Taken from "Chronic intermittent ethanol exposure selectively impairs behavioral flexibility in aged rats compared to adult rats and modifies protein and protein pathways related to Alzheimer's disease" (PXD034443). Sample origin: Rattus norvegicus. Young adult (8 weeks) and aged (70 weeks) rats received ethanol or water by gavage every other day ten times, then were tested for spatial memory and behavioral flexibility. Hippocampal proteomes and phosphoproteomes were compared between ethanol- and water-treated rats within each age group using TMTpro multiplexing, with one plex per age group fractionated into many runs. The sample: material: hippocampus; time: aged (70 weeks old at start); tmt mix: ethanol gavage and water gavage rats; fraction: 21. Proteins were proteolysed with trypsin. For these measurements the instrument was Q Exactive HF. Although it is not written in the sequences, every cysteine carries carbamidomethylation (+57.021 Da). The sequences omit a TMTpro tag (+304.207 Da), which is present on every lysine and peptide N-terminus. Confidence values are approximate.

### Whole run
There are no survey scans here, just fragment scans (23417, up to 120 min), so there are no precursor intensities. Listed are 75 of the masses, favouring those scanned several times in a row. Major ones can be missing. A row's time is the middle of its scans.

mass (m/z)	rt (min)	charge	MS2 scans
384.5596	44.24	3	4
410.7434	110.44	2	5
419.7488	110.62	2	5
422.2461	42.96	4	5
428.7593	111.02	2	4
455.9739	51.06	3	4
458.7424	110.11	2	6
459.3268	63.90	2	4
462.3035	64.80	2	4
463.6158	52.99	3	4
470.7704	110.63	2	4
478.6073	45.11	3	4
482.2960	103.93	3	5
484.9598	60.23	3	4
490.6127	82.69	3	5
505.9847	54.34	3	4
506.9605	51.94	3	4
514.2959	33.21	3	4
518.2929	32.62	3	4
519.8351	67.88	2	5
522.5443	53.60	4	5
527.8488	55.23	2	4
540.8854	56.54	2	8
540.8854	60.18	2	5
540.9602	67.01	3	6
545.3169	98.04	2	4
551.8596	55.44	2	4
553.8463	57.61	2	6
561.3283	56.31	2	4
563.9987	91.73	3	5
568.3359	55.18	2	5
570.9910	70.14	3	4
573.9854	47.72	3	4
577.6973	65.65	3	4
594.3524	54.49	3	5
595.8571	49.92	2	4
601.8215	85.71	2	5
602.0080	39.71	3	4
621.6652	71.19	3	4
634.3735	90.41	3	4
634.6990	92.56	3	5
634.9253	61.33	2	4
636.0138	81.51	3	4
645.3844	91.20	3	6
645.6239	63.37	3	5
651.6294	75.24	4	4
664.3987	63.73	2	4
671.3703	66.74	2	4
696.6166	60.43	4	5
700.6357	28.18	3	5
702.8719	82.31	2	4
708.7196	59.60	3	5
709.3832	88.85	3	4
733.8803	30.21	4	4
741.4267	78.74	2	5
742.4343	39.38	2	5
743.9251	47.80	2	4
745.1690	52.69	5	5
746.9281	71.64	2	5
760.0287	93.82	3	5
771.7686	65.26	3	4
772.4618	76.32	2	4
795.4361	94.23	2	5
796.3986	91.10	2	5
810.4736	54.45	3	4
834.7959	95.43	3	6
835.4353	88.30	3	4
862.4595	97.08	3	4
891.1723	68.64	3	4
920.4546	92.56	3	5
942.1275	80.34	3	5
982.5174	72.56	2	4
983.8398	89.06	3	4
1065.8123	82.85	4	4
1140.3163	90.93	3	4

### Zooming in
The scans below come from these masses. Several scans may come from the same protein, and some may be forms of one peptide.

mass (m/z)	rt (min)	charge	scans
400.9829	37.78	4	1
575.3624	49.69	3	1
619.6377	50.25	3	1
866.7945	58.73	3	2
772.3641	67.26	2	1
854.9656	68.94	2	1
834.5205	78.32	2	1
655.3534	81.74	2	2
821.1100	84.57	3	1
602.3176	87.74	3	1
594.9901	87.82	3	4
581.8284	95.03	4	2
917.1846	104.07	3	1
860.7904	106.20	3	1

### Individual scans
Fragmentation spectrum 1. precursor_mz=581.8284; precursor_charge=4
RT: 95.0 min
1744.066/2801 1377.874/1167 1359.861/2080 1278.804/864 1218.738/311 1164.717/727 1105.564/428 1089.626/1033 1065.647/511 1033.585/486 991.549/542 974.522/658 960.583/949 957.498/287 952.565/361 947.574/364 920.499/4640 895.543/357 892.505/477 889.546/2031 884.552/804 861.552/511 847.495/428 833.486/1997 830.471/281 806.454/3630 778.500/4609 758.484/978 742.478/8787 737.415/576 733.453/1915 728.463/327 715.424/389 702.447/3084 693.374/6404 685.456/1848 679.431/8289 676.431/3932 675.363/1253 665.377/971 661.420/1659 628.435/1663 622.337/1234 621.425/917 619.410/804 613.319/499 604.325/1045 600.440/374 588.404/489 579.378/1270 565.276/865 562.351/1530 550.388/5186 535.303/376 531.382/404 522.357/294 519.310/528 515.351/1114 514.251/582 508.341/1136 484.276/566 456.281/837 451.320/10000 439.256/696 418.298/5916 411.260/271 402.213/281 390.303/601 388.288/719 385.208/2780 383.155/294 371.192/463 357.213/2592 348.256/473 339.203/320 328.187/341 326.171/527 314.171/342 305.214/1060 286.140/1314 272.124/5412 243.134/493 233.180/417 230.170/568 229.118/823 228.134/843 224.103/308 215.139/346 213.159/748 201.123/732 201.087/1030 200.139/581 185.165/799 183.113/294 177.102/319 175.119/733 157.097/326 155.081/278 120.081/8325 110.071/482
Call: LPLGGFAELMGSNGPQK
Match confidence: very high, 99%
Other contenders: nothing close
Peak identities:
y1: 451.320
y2: 579.378
y3: 676.431
y4: 733.453
y5: 847.495
y7: 991.549
b1: 418.298
b2: 515.351
b3: 628.435
b4: 685.456
b5: 742.478
b6: 889.546
b7: 960.583
b8: 1089.626
y2-NH3: 562.351
y5-NH3: 830.471
y7-NH3: 974.522
y8-NH3: 1105.564
a1: 390.303
a3: 600.440
a6: 861.552
int. LGG: 228.134
int. AEL: 314.171
immonium F: 120.081
whole tag: 305.214
Probably mixed in: LLGNMIVIVLGHHLGK (4+), giving y2 508.341, b2 531.382, b3 588.404, y3 621.425, b4 702.447, y4 758.484, b5 833.486, y5 895.543, y6 952.565, y7 1065.647, y8 1164.717

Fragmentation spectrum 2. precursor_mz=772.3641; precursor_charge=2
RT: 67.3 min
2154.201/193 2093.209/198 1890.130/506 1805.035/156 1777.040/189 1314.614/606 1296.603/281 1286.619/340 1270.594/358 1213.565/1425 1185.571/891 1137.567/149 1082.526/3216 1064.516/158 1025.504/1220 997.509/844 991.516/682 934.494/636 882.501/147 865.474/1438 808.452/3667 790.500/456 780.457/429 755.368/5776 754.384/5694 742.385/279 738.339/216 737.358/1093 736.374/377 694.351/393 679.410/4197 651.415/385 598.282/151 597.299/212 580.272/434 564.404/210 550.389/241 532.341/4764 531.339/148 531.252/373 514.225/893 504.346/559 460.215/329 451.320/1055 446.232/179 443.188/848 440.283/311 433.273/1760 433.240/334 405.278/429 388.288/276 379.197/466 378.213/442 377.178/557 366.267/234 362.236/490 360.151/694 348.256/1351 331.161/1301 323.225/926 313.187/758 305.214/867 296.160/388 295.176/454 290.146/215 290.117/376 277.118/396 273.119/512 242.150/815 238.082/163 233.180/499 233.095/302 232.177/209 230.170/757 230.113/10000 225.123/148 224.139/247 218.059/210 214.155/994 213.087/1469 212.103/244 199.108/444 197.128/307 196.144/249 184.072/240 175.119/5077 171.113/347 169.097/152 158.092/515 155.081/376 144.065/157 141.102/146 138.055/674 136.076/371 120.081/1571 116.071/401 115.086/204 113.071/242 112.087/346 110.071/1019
Call: GAVFEGCGMTPN
Match confidence: very high, 99%
Other contenders: nothing close
Peak identities:
y2: 230.113
y3: 331.161
b1: 362.236
b2: 433.273
b3: 532.341
b4: 679.410
b5: 808.452
b6: 865.474
b7: 1025.504
b8: 1082.526
b9: 1213.565
b10: 1314.614
y2-H2O: 212.103
y2-NH3: 213.087
b8-H2O: 1064.516
b10-H2O: 1296.603
a2: 405.278
a3: 504.346
a4: 651.415
a5: 780.457
a7: 997.509
a9: 1185.571
a10: 1286.619
int. AV: 171.113
int. TP: 199.108
int. GC: 218.059
int. MT: 233.095
int. FE: 277.118
int. GMT: 290.117
immonium F: 120.081
whole tag: 305.214

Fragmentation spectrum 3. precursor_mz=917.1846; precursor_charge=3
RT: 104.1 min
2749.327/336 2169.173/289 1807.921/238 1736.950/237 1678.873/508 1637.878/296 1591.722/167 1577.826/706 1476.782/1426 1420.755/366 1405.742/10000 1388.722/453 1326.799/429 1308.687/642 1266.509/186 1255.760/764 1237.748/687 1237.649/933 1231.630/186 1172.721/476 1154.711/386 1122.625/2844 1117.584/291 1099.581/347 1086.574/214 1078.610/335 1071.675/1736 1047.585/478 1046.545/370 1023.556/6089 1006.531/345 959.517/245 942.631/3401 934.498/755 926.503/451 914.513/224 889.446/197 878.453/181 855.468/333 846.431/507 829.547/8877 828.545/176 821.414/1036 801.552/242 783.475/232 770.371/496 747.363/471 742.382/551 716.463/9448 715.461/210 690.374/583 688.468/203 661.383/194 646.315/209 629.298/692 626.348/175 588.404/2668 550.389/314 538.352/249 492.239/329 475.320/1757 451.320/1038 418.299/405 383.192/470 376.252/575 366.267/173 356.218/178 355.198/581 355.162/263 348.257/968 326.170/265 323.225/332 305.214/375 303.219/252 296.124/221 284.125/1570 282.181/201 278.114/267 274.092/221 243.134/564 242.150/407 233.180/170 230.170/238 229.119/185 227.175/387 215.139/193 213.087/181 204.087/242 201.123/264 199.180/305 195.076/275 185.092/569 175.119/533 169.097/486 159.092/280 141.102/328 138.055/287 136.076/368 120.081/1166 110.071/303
Call: AVLQLLETTAPADVPALLHWMR
Match confidence: very high, 99%
Other contenders: nothing close
Peak identities:
y1: 175.119
y3: 492.239
y4: 629.298
y5: 742.382
y6: 855.468
y7: 926.503
y8: 1023.556
y9: 1122.625
y10: 1237.649
y11: 1308.687
y12: 1405.742
y13: 1476.782
y14: 1577.826
y15: 1678.873
y16: 1807.921
b1: 376.252
b2: 475.320
b3: 588.404
b4: 716.463
b5: 829.547
b6: 942.631
b7: 1071.675
b8: 1172.721
y8-NH3: 1006.531
y12-NH3: 1388.722
b8-H2O: 1154.711
b9-H2O: 1255.760
b10-H2O: 1326.799
a1: 348.257
a4: 688.468
a5: 801.552
int. AP-CO: 141.102
int. AP: 169.097
int. LL-CO: 199.180
int. LE-CO: 215.139
int. LL: 227.175
int. LQ: 242.150
int. LE: 243.134
int. PAL: 282.181
int. PAD: 284.125
int. APAD: 355.162
int. LLE: 356.218
int. PADV: 383.192
immonium H: 110.071
immonium W: 159.092
whole tag: 305.214

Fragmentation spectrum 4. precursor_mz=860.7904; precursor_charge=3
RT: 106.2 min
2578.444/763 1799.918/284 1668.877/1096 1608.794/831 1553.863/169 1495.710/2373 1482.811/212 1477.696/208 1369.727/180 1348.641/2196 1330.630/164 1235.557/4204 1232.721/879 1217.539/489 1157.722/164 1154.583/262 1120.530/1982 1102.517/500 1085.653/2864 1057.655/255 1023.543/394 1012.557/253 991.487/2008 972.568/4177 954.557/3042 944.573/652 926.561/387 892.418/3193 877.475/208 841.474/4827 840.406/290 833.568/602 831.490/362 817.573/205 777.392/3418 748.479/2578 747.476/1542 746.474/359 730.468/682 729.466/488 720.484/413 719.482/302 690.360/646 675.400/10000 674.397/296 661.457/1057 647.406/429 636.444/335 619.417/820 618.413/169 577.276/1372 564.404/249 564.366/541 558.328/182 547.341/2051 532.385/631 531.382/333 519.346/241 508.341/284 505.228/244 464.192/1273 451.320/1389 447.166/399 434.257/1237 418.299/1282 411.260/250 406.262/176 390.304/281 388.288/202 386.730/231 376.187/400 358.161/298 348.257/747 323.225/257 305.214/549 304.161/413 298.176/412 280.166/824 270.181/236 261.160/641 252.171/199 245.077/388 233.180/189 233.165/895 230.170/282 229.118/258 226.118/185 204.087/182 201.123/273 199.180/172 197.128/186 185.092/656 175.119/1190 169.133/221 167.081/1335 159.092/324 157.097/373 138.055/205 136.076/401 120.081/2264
Call: ELQPSIIFIDEVDSLLCER
Match confidence: very high, 99%
Other contenders: nothing close
Peak identities:
y1: 175.119
y2: 304.161
y3: 464.192
y4: 577.276
y5: 690.360
y6: 777.392
y7: 892.418
y8: 991.487
y9: 1120.530
y10: 1235.557
y11: 1348.641
y12: 1495.710
y13: 1608.794
b1: 434.257
b2: 547.341
b3: 675.400
b6: 972.568
b7: 1085.653
b8: 1232.721
y3-NH3: 447.166
y9-H2O: 1102.517
y10-H2O: 1217.539
y11-H2O: 1330.630
y12-H2O: 1477.696
b5-H2O: 841.474
b6-H2O: 954.557
a1: 406.262
a2: 519.346
a3: 647.406
a6: 944.573
a7: 1057.655
int. PS-CO: 157.097
int. PS-H2O: 167.081
int. PS: 185.092
int. SI: 201.123
int. QP: 226.118
int. ID: 229.118
int. IF-CO: 233.165
int. DE: 245.077
int. IF: 261.160
int. PSI-H2O: 280.166
int. PSI: 298.176
int. IDE: 358.161
int. FID: 376.187
int. PSII: 411.260
int. FIDE: 505.228
int. PSIIF: 558.328
immonium F: 120.081
whole tag: 305.214

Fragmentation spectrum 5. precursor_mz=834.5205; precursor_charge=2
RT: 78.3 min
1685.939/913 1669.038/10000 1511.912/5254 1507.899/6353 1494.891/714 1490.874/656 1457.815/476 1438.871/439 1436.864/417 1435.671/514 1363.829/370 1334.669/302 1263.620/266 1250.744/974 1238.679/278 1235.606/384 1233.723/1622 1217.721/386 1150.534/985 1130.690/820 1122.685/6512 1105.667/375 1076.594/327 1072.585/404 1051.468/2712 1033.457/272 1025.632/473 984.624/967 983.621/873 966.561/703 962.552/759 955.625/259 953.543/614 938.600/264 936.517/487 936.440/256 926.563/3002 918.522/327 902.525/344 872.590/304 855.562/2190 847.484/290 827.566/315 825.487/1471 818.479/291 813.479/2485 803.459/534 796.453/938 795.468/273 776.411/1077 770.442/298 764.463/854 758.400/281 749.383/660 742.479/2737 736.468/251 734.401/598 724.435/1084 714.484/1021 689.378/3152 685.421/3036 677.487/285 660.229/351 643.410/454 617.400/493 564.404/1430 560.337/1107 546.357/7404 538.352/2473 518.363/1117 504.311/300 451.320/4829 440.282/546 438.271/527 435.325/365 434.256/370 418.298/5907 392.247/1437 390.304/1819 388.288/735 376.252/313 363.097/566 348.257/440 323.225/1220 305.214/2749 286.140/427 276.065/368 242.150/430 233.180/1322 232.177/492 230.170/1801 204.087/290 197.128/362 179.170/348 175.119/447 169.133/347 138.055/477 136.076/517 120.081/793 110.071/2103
Call: LQPVLQFSK
Match confidence: very high, 99%
Other contenders: nothing close
Peak identities:
y1: 451.320
y2: 538.352
y3: 685.421
y4: 813.479
y5: 926.563
y6: 1025.632
y7: 1122.685
y8: 1250.744
b1: 418.298
b2: 546.357
b3: 643.410
b4: 742.479
b5: 855.562
b6: 983.621
b7: 1130.690
b8: 1217.721
y4-H2O: 795.468
y4-NH3: 796.453
y6-H2O²⁺: 504.311
y7-NH3: 1105.667
y8-NH3: 1233.723
a1: 390.304
a2: 518.363
a4: 714.484
a5: 827.566
a6: 955.625
int. PV-CO: 169.133
int. PV: 197.128
int. LQ: 242.150
int. QPVL: 438.271
immonium F: 120.081
whole tag: 305.214
b6+i: 984.624
Probably mixed in: SPAESCDVLGDIQTCIK (3+), giving b3 560.337, y2 564.404, b4 689.378, y3 724.435, b5 776.411, y4 825.487, b6 936.440, y5 953.543, b7 1051.468, b8 1150.534, y8 1238.679, b9 1263.620, b11 1435.671

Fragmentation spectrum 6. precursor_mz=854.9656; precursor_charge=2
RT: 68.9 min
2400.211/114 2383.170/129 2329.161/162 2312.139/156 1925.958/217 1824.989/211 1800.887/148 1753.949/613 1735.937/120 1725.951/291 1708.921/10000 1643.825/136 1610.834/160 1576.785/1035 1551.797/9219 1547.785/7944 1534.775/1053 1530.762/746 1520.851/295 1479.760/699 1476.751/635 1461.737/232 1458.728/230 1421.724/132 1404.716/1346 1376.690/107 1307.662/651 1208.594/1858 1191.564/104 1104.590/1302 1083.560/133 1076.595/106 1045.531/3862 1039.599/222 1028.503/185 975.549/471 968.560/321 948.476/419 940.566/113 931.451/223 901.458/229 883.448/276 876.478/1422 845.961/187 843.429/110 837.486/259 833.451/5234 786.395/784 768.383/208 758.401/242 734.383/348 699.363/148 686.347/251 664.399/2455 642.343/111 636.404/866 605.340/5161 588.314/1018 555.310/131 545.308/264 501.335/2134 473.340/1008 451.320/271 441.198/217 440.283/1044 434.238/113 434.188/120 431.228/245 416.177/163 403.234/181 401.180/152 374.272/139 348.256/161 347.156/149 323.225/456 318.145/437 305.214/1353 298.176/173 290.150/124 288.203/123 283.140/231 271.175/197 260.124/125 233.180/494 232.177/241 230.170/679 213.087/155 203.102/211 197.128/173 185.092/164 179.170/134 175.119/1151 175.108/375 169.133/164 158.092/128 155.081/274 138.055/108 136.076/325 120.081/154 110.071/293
Call: PVYPDVEPGYLR
Match confidence: very high, 99%
Other contenders: nothing close
Peak identities:
y1: 175.119
y2: 288.203
y5: 605.340
y6: 734.383
y7: 833.451
y8: 948.476
y9: 1045.531
y10: 1208.594
y11: 1307.662
b2: 501.335
b3: 664.399
b5: 876.478
b6: 975.549
b7: 1104.590
b10: 1421.724
y1-NH3: 158.092
y2-NH3: 271.175
y3-NH3: 434.238
y5-NH3: 588.314
y8-NH3: 931.451
y9-NH3: 1028.503
y10-NH3: 1191.564
a1: 374.272
a2: 473.340
a3: 636.404
a7: 1076.595
p-H2O²⁺: 845.961
p: 1708.921
int. PGY: 318.145
int. PGYL: 431.228
int. PDVE: 441.198
immonium Y: 136.076
whole tag: 305.214

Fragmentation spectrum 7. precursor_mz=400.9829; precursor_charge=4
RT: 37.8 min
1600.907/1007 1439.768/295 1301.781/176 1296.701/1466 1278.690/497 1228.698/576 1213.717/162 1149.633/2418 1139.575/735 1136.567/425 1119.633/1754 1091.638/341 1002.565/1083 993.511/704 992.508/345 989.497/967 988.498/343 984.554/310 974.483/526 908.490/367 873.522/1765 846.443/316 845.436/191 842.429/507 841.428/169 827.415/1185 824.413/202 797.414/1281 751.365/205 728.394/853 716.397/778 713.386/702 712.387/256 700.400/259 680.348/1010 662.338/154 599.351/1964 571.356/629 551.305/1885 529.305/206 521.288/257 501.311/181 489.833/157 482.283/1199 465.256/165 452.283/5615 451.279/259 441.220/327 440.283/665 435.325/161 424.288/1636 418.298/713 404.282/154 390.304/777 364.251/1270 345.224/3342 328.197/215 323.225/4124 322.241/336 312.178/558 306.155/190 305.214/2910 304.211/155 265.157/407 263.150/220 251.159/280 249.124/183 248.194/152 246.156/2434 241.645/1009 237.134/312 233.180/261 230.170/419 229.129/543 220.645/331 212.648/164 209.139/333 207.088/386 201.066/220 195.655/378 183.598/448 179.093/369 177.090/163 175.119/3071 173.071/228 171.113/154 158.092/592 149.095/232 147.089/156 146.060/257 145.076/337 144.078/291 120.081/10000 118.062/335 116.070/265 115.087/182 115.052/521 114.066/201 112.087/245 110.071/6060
Call: FFEEKHR
Match confidence: very high, 99%
Other contenders: nothing close
Peak identities:
y1: 175.119
y2: 312.178
y4: 873.522
y5: 1002.565
y6: 1149.633
b1: 452.283
b2: 599.351
b3: 728.394
y1-NH3: 158.092
y5-H2O: 984.554
a1: 424.288
a2: 571.356
a3: 700.400
p: 1600.907
immonium H: 110.071
immonium R-NH3: 112.087
immonium F: 120.081
whole tag: 305.214

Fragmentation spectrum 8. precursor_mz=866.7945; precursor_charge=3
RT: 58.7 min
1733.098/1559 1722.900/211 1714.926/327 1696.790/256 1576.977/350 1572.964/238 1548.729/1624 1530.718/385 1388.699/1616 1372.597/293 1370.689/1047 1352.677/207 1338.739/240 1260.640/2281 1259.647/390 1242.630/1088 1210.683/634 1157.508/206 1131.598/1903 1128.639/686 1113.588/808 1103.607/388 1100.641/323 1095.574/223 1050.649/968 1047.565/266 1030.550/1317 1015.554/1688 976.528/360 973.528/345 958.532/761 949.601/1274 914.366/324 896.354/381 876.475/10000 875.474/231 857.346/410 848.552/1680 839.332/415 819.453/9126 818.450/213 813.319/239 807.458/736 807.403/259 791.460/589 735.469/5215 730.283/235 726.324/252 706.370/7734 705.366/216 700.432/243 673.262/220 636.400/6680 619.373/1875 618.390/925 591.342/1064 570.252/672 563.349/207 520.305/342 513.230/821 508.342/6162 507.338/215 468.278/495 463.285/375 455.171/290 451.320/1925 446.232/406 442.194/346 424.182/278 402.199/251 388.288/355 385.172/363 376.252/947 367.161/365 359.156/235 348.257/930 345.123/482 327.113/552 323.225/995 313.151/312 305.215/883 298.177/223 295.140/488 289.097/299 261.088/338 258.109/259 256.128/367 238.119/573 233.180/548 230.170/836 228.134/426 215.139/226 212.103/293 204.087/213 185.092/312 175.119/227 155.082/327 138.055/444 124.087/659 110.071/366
Call: ASGADIGPGTEQCTTLVQGK
Match confidence: very high, 99%
Other contenders: nothing close
Peak identities:
y1: 451.320
y2: 508.342
y3: 636.400
y4: 735.469
y5: 848.552
y6: 949.601
y7: 1050.649
y8: 1210.683
y9: 1338.739
y13: 1722.900
b1: 376.252
b2: 463.285
b3: 520.305
b4: 591.342
b5: 706.370
b6: 819.453
b7: 876.475
b8: 973.528
b9: 1030.550
b10: 1131.598
b11: 1260.640
b12: 1388.699
b13: 1548.729
y3-H2O: 618.390
y3-NH3: 619.373
b10-H2O: 1113.588
b11-H2O: 1242.630
b12-H2O: 1370.689
b13-H2O: 1530.718
a1: 348.257
a4: 563.349
a6: 791.460
a10: 1103.607
int. GP: 155.082
int. GPG: 212.103
int. TL: 215.139
int. VQ: 228.134
int. PGT-H2O: 238.119
int. PGT: 256.128
int. EQ: 258.109
int. QC: 289.097
int. GPGT: 313.151
int. TEQ: 359.156
int. PGTE: 385.172
int. PGTEQ: 513.230
int. PGTEQC: 673.262
whole tag: 305.215

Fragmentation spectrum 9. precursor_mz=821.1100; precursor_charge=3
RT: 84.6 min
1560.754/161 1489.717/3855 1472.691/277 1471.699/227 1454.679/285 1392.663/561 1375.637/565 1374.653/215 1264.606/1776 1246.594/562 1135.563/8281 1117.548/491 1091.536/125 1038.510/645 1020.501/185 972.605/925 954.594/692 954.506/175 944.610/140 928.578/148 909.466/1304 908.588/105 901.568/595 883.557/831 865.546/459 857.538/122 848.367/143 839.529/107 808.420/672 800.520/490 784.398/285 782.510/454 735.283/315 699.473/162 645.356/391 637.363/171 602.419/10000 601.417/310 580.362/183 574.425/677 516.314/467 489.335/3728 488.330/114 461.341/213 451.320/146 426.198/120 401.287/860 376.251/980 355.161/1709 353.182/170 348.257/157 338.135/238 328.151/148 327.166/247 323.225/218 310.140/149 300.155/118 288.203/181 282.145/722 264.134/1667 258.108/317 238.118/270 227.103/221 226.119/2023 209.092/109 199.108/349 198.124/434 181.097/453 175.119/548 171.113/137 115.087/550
Call: ALIPTTAPQEPETYEDIIR
Match confidence: very high, 99%
Other contenders: nothing close
Peak identities:
y1: 175.119
y2: 288.203
y3: 401.287
y4: 516.314
y5: 645.356
y6: 808.420
y7: 909.466
y8: 1038.510
y9: 1135.563
y10: 1264.606
y11: 1392.663
y12: 1489.717
y13: 1560.754
b1: 376.251
b2: 489.335
b3: 602.419
b4: 699.473
b5: 800.520
b6: 901.568
b7: 972.605
y8-H2O: 1020.501
y9-H2O: 1117.548
y10-H2O: 1246.594
y11-H2O: 1374.653
y11-NH3: 1375.637
y12-H2O: 1471.699
y12-NH3: 1472.691
b5-H2O: 782.510
b6-H2O: 883.557
b7-H2O: 954.594
a1: 348.257
a2: 461.341
a3: 574.425
a7: 944.610
int. PT-CO: 171.113
int. PT-H2O: 181.097
int. PQ-CO: 198.124
int. PT: 199.108
int. EP-H2O: 209.092
int. PQ: 226.119
int. EP: 227.103
int. QE: 258.108
int. PTT-H2O: 282.145
int. PTT: 300.155
int. PET-H2O: 310.140
int. PET: 328.151
int. PQE: 355.161
int. APQE: 426.198
int. PETYED: 735.283

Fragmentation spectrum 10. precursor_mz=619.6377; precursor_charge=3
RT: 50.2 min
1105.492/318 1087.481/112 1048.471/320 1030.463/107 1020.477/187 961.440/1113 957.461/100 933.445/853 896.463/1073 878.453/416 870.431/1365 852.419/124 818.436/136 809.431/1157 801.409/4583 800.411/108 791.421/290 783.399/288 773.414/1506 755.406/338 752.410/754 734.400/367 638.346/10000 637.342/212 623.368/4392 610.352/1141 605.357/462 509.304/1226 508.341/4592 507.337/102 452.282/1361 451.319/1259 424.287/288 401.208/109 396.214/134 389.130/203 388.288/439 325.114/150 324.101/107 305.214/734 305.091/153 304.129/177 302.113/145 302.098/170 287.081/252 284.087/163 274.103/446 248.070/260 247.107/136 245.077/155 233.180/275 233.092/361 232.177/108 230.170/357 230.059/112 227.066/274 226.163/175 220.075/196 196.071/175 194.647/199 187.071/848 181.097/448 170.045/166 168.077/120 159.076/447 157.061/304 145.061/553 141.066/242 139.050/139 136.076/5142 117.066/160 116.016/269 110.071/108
Call: FGEYCSGEDGK
Match confidence: very high, 99%
Other contenders: nothing close
Peak identities:
y1: 451.319
y1²⁺: 226.163
y2: 508.341
y3: 623.368
y4: 752.410
y5: 809.431
y6: 896.463
b1: 452.282
b2: 509.304
b3: 638.346
b4: 801.409
b5: 961.440
b6: 1048.471
b7: 1105.492
y3-H2O: 605.357
y4-H2O: 734.400
y5-H2O: 791.421
y5-H2O²⁺: 396.214
y6-H2O: 878.453
b4-H2O: 783.399
b6-H2O: 1030.463
b7-H2O: 1087.481
a1: 424.287
a3: 610.352
a4: 773.414
a5: 933.445
a6: 1020.477
int. SG-CO: 117.066
int. SG: 145.061
int. GE-CO: 159.076
int. GE: 187.071
int. CS-CO: 220.075
int. ED-H2O: 227.066
int. CS-H2O: 230.059
int. ED: 245.077
int. CS: 248.070
int. SGE: 274.103
int. GED-H2O: 284.087
int. CSG-H2O: 287.081
int. GED: 302.098
int. CSG: 305.091
int. YC: 324.101
int. SGED: 389.130
immonium Y: 136.076
whole tag: 305.214

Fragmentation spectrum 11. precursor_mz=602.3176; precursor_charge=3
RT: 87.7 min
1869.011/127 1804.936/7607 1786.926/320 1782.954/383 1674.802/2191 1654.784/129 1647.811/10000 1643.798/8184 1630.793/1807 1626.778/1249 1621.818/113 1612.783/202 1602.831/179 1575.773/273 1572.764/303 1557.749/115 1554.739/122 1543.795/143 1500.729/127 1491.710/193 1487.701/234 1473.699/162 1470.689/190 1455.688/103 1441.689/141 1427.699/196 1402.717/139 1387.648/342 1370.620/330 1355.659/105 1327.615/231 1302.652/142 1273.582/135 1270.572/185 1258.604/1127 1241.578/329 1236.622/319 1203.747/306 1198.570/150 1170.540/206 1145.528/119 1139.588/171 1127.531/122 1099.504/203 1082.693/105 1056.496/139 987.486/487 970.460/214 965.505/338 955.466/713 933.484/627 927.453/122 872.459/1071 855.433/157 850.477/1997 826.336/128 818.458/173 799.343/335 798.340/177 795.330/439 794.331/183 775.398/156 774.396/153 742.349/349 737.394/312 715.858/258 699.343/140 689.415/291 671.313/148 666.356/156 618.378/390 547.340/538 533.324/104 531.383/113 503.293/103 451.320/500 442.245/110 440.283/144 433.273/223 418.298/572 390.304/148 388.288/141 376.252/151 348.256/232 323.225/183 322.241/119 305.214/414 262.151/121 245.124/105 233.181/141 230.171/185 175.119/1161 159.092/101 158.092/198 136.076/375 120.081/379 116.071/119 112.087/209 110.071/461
Call: LEAAEDIAYQLSR plus a sodium ion in place of a proton (+21.982 Da), site not determined
Match confidence: high, 90%
Other contenders: nothing close
Peak identities:
y1: 175.119
y2: 262.151
y4: 503.293
y5: 666.356
y6: 737.394
y7: 850.477
y8: 987.486
y11: 1258.604
y12: 1387.648
b1: 418.298
b2: 547.340
b3: 618.378
b4: 689.415
b5: 818.458
b6: 955.466
b8: 1139.588
b9: 1302.652
b11: 1543.795
y1-NH3: 158.092
y2-NH3: 245.124
y8-NH3: 970.460
y9-NH3: 1099.504
y10-NH3: 1170.540
y11-NH3: 1241.578
y12-NH3: 1370.620
a1: 390.304
p: 1804.936
immonium R-NH3: 112.087
immonium Y: 136.076
whole tag: 305.214

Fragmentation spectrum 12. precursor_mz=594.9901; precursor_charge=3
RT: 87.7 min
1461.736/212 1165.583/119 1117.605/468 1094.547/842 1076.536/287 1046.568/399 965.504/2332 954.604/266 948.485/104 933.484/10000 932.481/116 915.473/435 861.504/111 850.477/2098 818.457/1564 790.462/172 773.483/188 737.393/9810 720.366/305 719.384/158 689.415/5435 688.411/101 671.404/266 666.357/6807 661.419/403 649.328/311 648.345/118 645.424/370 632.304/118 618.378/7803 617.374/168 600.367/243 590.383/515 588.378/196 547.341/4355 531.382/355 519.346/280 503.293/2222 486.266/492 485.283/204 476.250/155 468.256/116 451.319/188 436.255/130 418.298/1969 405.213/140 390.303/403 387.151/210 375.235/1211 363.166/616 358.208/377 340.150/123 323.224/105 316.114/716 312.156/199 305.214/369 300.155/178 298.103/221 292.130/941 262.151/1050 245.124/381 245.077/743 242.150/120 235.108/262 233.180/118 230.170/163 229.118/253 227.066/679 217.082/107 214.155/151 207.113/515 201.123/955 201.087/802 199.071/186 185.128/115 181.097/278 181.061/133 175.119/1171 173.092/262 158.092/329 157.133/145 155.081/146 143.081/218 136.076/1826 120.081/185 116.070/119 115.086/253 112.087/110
Against scan 11, the neutral mass is about 21.98 Da lighter. Shared peaks include scan 11's b4, b5, y1, y2, y4, y5, y6 and y7. Moved by the same mass: that scan's b6 to 933.484, b8 to 1117.605, y8 to 965.504.
Call: LEAAEDIAYQLSR
Match confidence: very high, 99%
Other contenders: nothing close
Peak identities:
y1: 175.119
y2: 262.151
y3: 375.235
y4: 503.293
y5: 666.357
y6: 737.393
y7: 850.477
y8: 965.504
y9: 1094.547
y10: 1165.583
b1: 418.298
b2: 547.341
b3: 618.378
b4: 689.415
b5: 818.457
b6: 933.484
b7: 1046.568
b8: 1117.605
y1-NH3: 158.092
y2-NH3: 245.124
y3-NH3: 358.208
y4-H2O: 485.283
y4-NH3: 486.266
y5-H2O: 648.345
y5-NH3: 649.328
y6-H2O: 719.384
y6-NH3: 720.366
y8-NH3: 948.485
y9-H2O: 1076.536
b3-H2O: 600.367
b4-H2O: 671.404
b6-H2O: 915.473
a1: 390.303
a2: 519.346
a3: 590.383
a4: 661.419
a5: 790.462
int. AA-CO: 115.086
int. AA: 143.081
int. IA-CO: 157.133
int. EA-CO: 173.092
int. IA: 185.128
int. EA: 201.087
int. LS: 201.123
int. AY-CO: 207.113
int. QL-CO: 214.155
int. ED-CO: 217.082
int. ED-H2O: 227.066
int. DI: 229.118
int. AY: 235.108
int. QL: 242.150
int. ED: 245.077
int. YQ: 292.130
int. AED-H2O: 298.103
int. DIA: 300.155
int. AED: 316.114
int. AYQ: 363.166
int. AAED: 387.151
int. YQL: 405.213
int. IAYQ: 476.250
immonium R-NH3: 112.087
immonium Y: 136.076
whole tag: 305.214

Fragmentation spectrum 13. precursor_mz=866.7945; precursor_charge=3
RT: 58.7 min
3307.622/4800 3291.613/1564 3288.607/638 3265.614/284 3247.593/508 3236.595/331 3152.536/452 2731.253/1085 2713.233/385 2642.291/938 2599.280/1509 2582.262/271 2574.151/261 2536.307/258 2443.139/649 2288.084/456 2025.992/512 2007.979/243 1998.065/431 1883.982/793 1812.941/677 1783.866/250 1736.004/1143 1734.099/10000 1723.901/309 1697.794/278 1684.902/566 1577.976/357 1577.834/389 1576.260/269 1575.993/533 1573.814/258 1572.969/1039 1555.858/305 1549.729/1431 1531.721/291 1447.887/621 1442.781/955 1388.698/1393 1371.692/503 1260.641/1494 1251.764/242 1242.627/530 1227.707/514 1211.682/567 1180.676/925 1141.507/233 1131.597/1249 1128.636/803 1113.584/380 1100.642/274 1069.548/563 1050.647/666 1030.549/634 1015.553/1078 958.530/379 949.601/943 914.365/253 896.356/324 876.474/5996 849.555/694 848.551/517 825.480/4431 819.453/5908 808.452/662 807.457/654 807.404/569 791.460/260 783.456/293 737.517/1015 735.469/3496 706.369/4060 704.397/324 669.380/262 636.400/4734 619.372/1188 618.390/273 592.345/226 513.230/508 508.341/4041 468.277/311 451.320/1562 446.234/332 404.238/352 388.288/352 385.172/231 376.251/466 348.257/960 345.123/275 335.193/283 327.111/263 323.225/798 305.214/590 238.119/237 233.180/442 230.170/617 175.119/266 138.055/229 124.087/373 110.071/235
The same precursor as scan 8 and at about the same time. Recurring here: scan 8's b12, y1, y2, y3, y4, y5, y6 and y7.
Call: ASGADIGPGTEQCTTLVQGK
Match confidence: very high, 99%
Other contenders: nothing close
Peak identities:
y1: 451.320
y2: 508.341
y3: 636.400
y4: 735.469
y5: 848.551
y6: 949.601
y7: 1050.647
b1: 376.251
b5: 706.369
b6: 819.453
b7: 876.474
b9: 1030.549
b10: 1131.597
b11: 1260.641
b12: 1388.698
y3-H2O: 618.390
y3-NH3: 619.372
b10-H2O: 1113.584
b11-H2O: 1242.627
a1: 348.257
a6: 791.460
int. PGTE: 385.172
int. PGTEQ: 513.230
whole tag: 305.214

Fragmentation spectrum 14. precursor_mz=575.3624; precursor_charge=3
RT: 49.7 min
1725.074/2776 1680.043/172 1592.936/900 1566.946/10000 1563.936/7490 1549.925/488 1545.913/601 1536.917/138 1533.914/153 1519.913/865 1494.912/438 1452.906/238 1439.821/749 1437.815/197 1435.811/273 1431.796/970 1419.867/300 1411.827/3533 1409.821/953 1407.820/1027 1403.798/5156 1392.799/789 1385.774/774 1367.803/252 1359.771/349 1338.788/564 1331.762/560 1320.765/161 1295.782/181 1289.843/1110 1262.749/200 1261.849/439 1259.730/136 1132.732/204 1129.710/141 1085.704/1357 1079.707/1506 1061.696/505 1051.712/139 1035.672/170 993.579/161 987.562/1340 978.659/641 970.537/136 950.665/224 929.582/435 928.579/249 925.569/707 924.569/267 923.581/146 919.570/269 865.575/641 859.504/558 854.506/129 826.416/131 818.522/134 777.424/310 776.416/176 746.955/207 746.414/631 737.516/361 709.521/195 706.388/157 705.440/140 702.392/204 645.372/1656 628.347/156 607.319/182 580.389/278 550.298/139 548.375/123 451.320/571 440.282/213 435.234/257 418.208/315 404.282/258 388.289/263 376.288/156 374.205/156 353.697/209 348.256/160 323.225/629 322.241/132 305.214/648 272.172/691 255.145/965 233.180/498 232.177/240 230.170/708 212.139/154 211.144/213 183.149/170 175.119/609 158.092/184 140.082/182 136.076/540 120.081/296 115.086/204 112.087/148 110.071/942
Call: KQLTPLYPR
Match confidence: very high, 99%
Other contenders: nothing close
Peak identities:
y1: 175.119
y2: 272.172
y3: 435.234
y5: 645.372
y6: 746.414
y7: 859.504
y8: 987.562
b1: 737.516
b2: 865.575
b3: 978.659
b4: 1079.707
b6: 1289.843
b7: 1452.906
y1-NH3: 158.092
y2-NH3: 255.145
y3-NH3: 418.208
y5-NH3: 628.347
y8-NH3: 970.537
b4-H2O: 1061.696
a1: 709.521
a3: 950.665
a4: 1051.712
a6: 1261.849
immonium R-NH3: 112.087
immonium Y: 136.076
whole tag: 305.214

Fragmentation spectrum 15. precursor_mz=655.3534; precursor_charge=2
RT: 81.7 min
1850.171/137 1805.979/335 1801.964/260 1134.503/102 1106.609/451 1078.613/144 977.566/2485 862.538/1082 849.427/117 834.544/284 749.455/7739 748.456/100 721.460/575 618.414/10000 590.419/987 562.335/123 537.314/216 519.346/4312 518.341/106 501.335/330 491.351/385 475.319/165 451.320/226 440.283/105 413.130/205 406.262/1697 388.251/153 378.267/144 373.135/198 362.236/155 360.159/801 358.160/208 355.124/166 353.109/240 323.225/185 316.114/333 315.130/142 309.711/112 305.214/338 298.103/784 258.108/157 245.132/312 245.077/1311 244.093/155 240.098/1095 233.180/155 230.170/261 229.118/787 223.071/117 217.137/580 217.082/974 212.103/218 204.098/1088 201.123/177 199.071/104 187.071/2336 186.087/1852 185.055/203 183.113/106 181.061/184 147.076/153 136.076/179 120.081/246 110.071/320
Call: TLVMLDEQG
Match confidence: very high, 99%
Other contenders: nothing close
Peak identities:
y2: 204.098
b1: 406.262
b2: 519.346
b3: 618.414
b4: 749.455
b5: 862.538
b6: 977.566
b7: 1106.609
y2-H2O: 186.087
y2-NH3: 187.071
y3-H2O: 315.130
y3-NH3: 316.114
b2-H2O: 501.335
a1: 378.267
a2: 491.351
a3: 590.419
a4: 721.460
a5: 834.544
a7: 1078.613
int. LD-CO: 201.123
int. DE-CO: 217.082
int. ML-CO: 217.137
int. LD: 229.118
int. EQ-H2O: 240.098
int. DE: 245.077
int. ML: 245.132
int. EQ: 258.108
int. DEQ-H2O: 355.124
int. LDE: 358.160
int. MLD: 360.159
int. DEQ: 373.135
whole tag: 305.214

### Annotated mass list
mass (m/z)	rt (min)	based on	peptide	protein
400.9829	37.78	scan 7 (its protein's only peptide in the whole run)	FFEEKHR	Bbof1 (rests on one peptide)
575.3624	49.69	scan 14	KQLTPLYPR	Sars2
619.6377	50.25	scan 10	FGEYCSGEDGK	SBF1/SBF2 domain-containing protein (A6IZL7)
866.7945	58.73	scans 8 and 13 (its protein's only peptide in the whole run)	ASGADIGPGTEQCTTLVQGK	Adgrb1 (rests on one peptide)
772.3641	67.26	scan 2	GAVFEGCGMTPN	Sars2
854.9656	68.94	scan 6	PVYPDVEPGYLR	Ddc
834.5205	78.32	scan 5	LQPVLQFSK	Spast
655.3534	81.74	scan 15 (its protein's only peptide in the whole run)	TLVMLDEQG	Snap25 (rests on one peptide)
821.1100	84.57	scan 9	ALIPTTAPQEPETYEDIIR	Ddc
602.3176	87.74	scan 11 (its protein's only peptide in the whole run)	LEAAEDIAYQLSR with a sodium ion in place of a proton (+21.982 Da); the site is not settled	Phb1 (rests on one peptide)
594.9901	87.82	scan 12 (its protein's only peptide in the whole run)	LEAAEDIAYQLSR	Phb1 (rests on one peptide)
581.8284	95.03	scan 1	LPLGGFAELMGSNGPQK	a variant or close relative of Itch
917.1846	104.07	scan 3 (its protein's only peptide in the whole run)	AVLQLLETTAPADVPALLHWMR	RIKEN cDNA 2700097009 gene like (D4A3D3) (rests on one peptide)
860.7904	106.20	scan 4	ELQPSIIFIDEVDSLLCER	Spast

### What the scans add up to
- Scans 2 and 14: 2 peptides of Serine--tRNA ligase, mitochondrial (Sars2, D3ZM09). These scans cover residues 147-155 and 266-277 of its 518 residues.
- Scans 4 and 5: 2 peptides of Spastin (Spast, A0A0G2K590). These scans cover residues 195-203 and 429-447 of its 613 residues.
- Scans 6 and 9: 2 peptides of Aromatic-L-amino-acid decarboxylase (Ddc, P14173). These scans cover residues 28-58 of its 480 residues.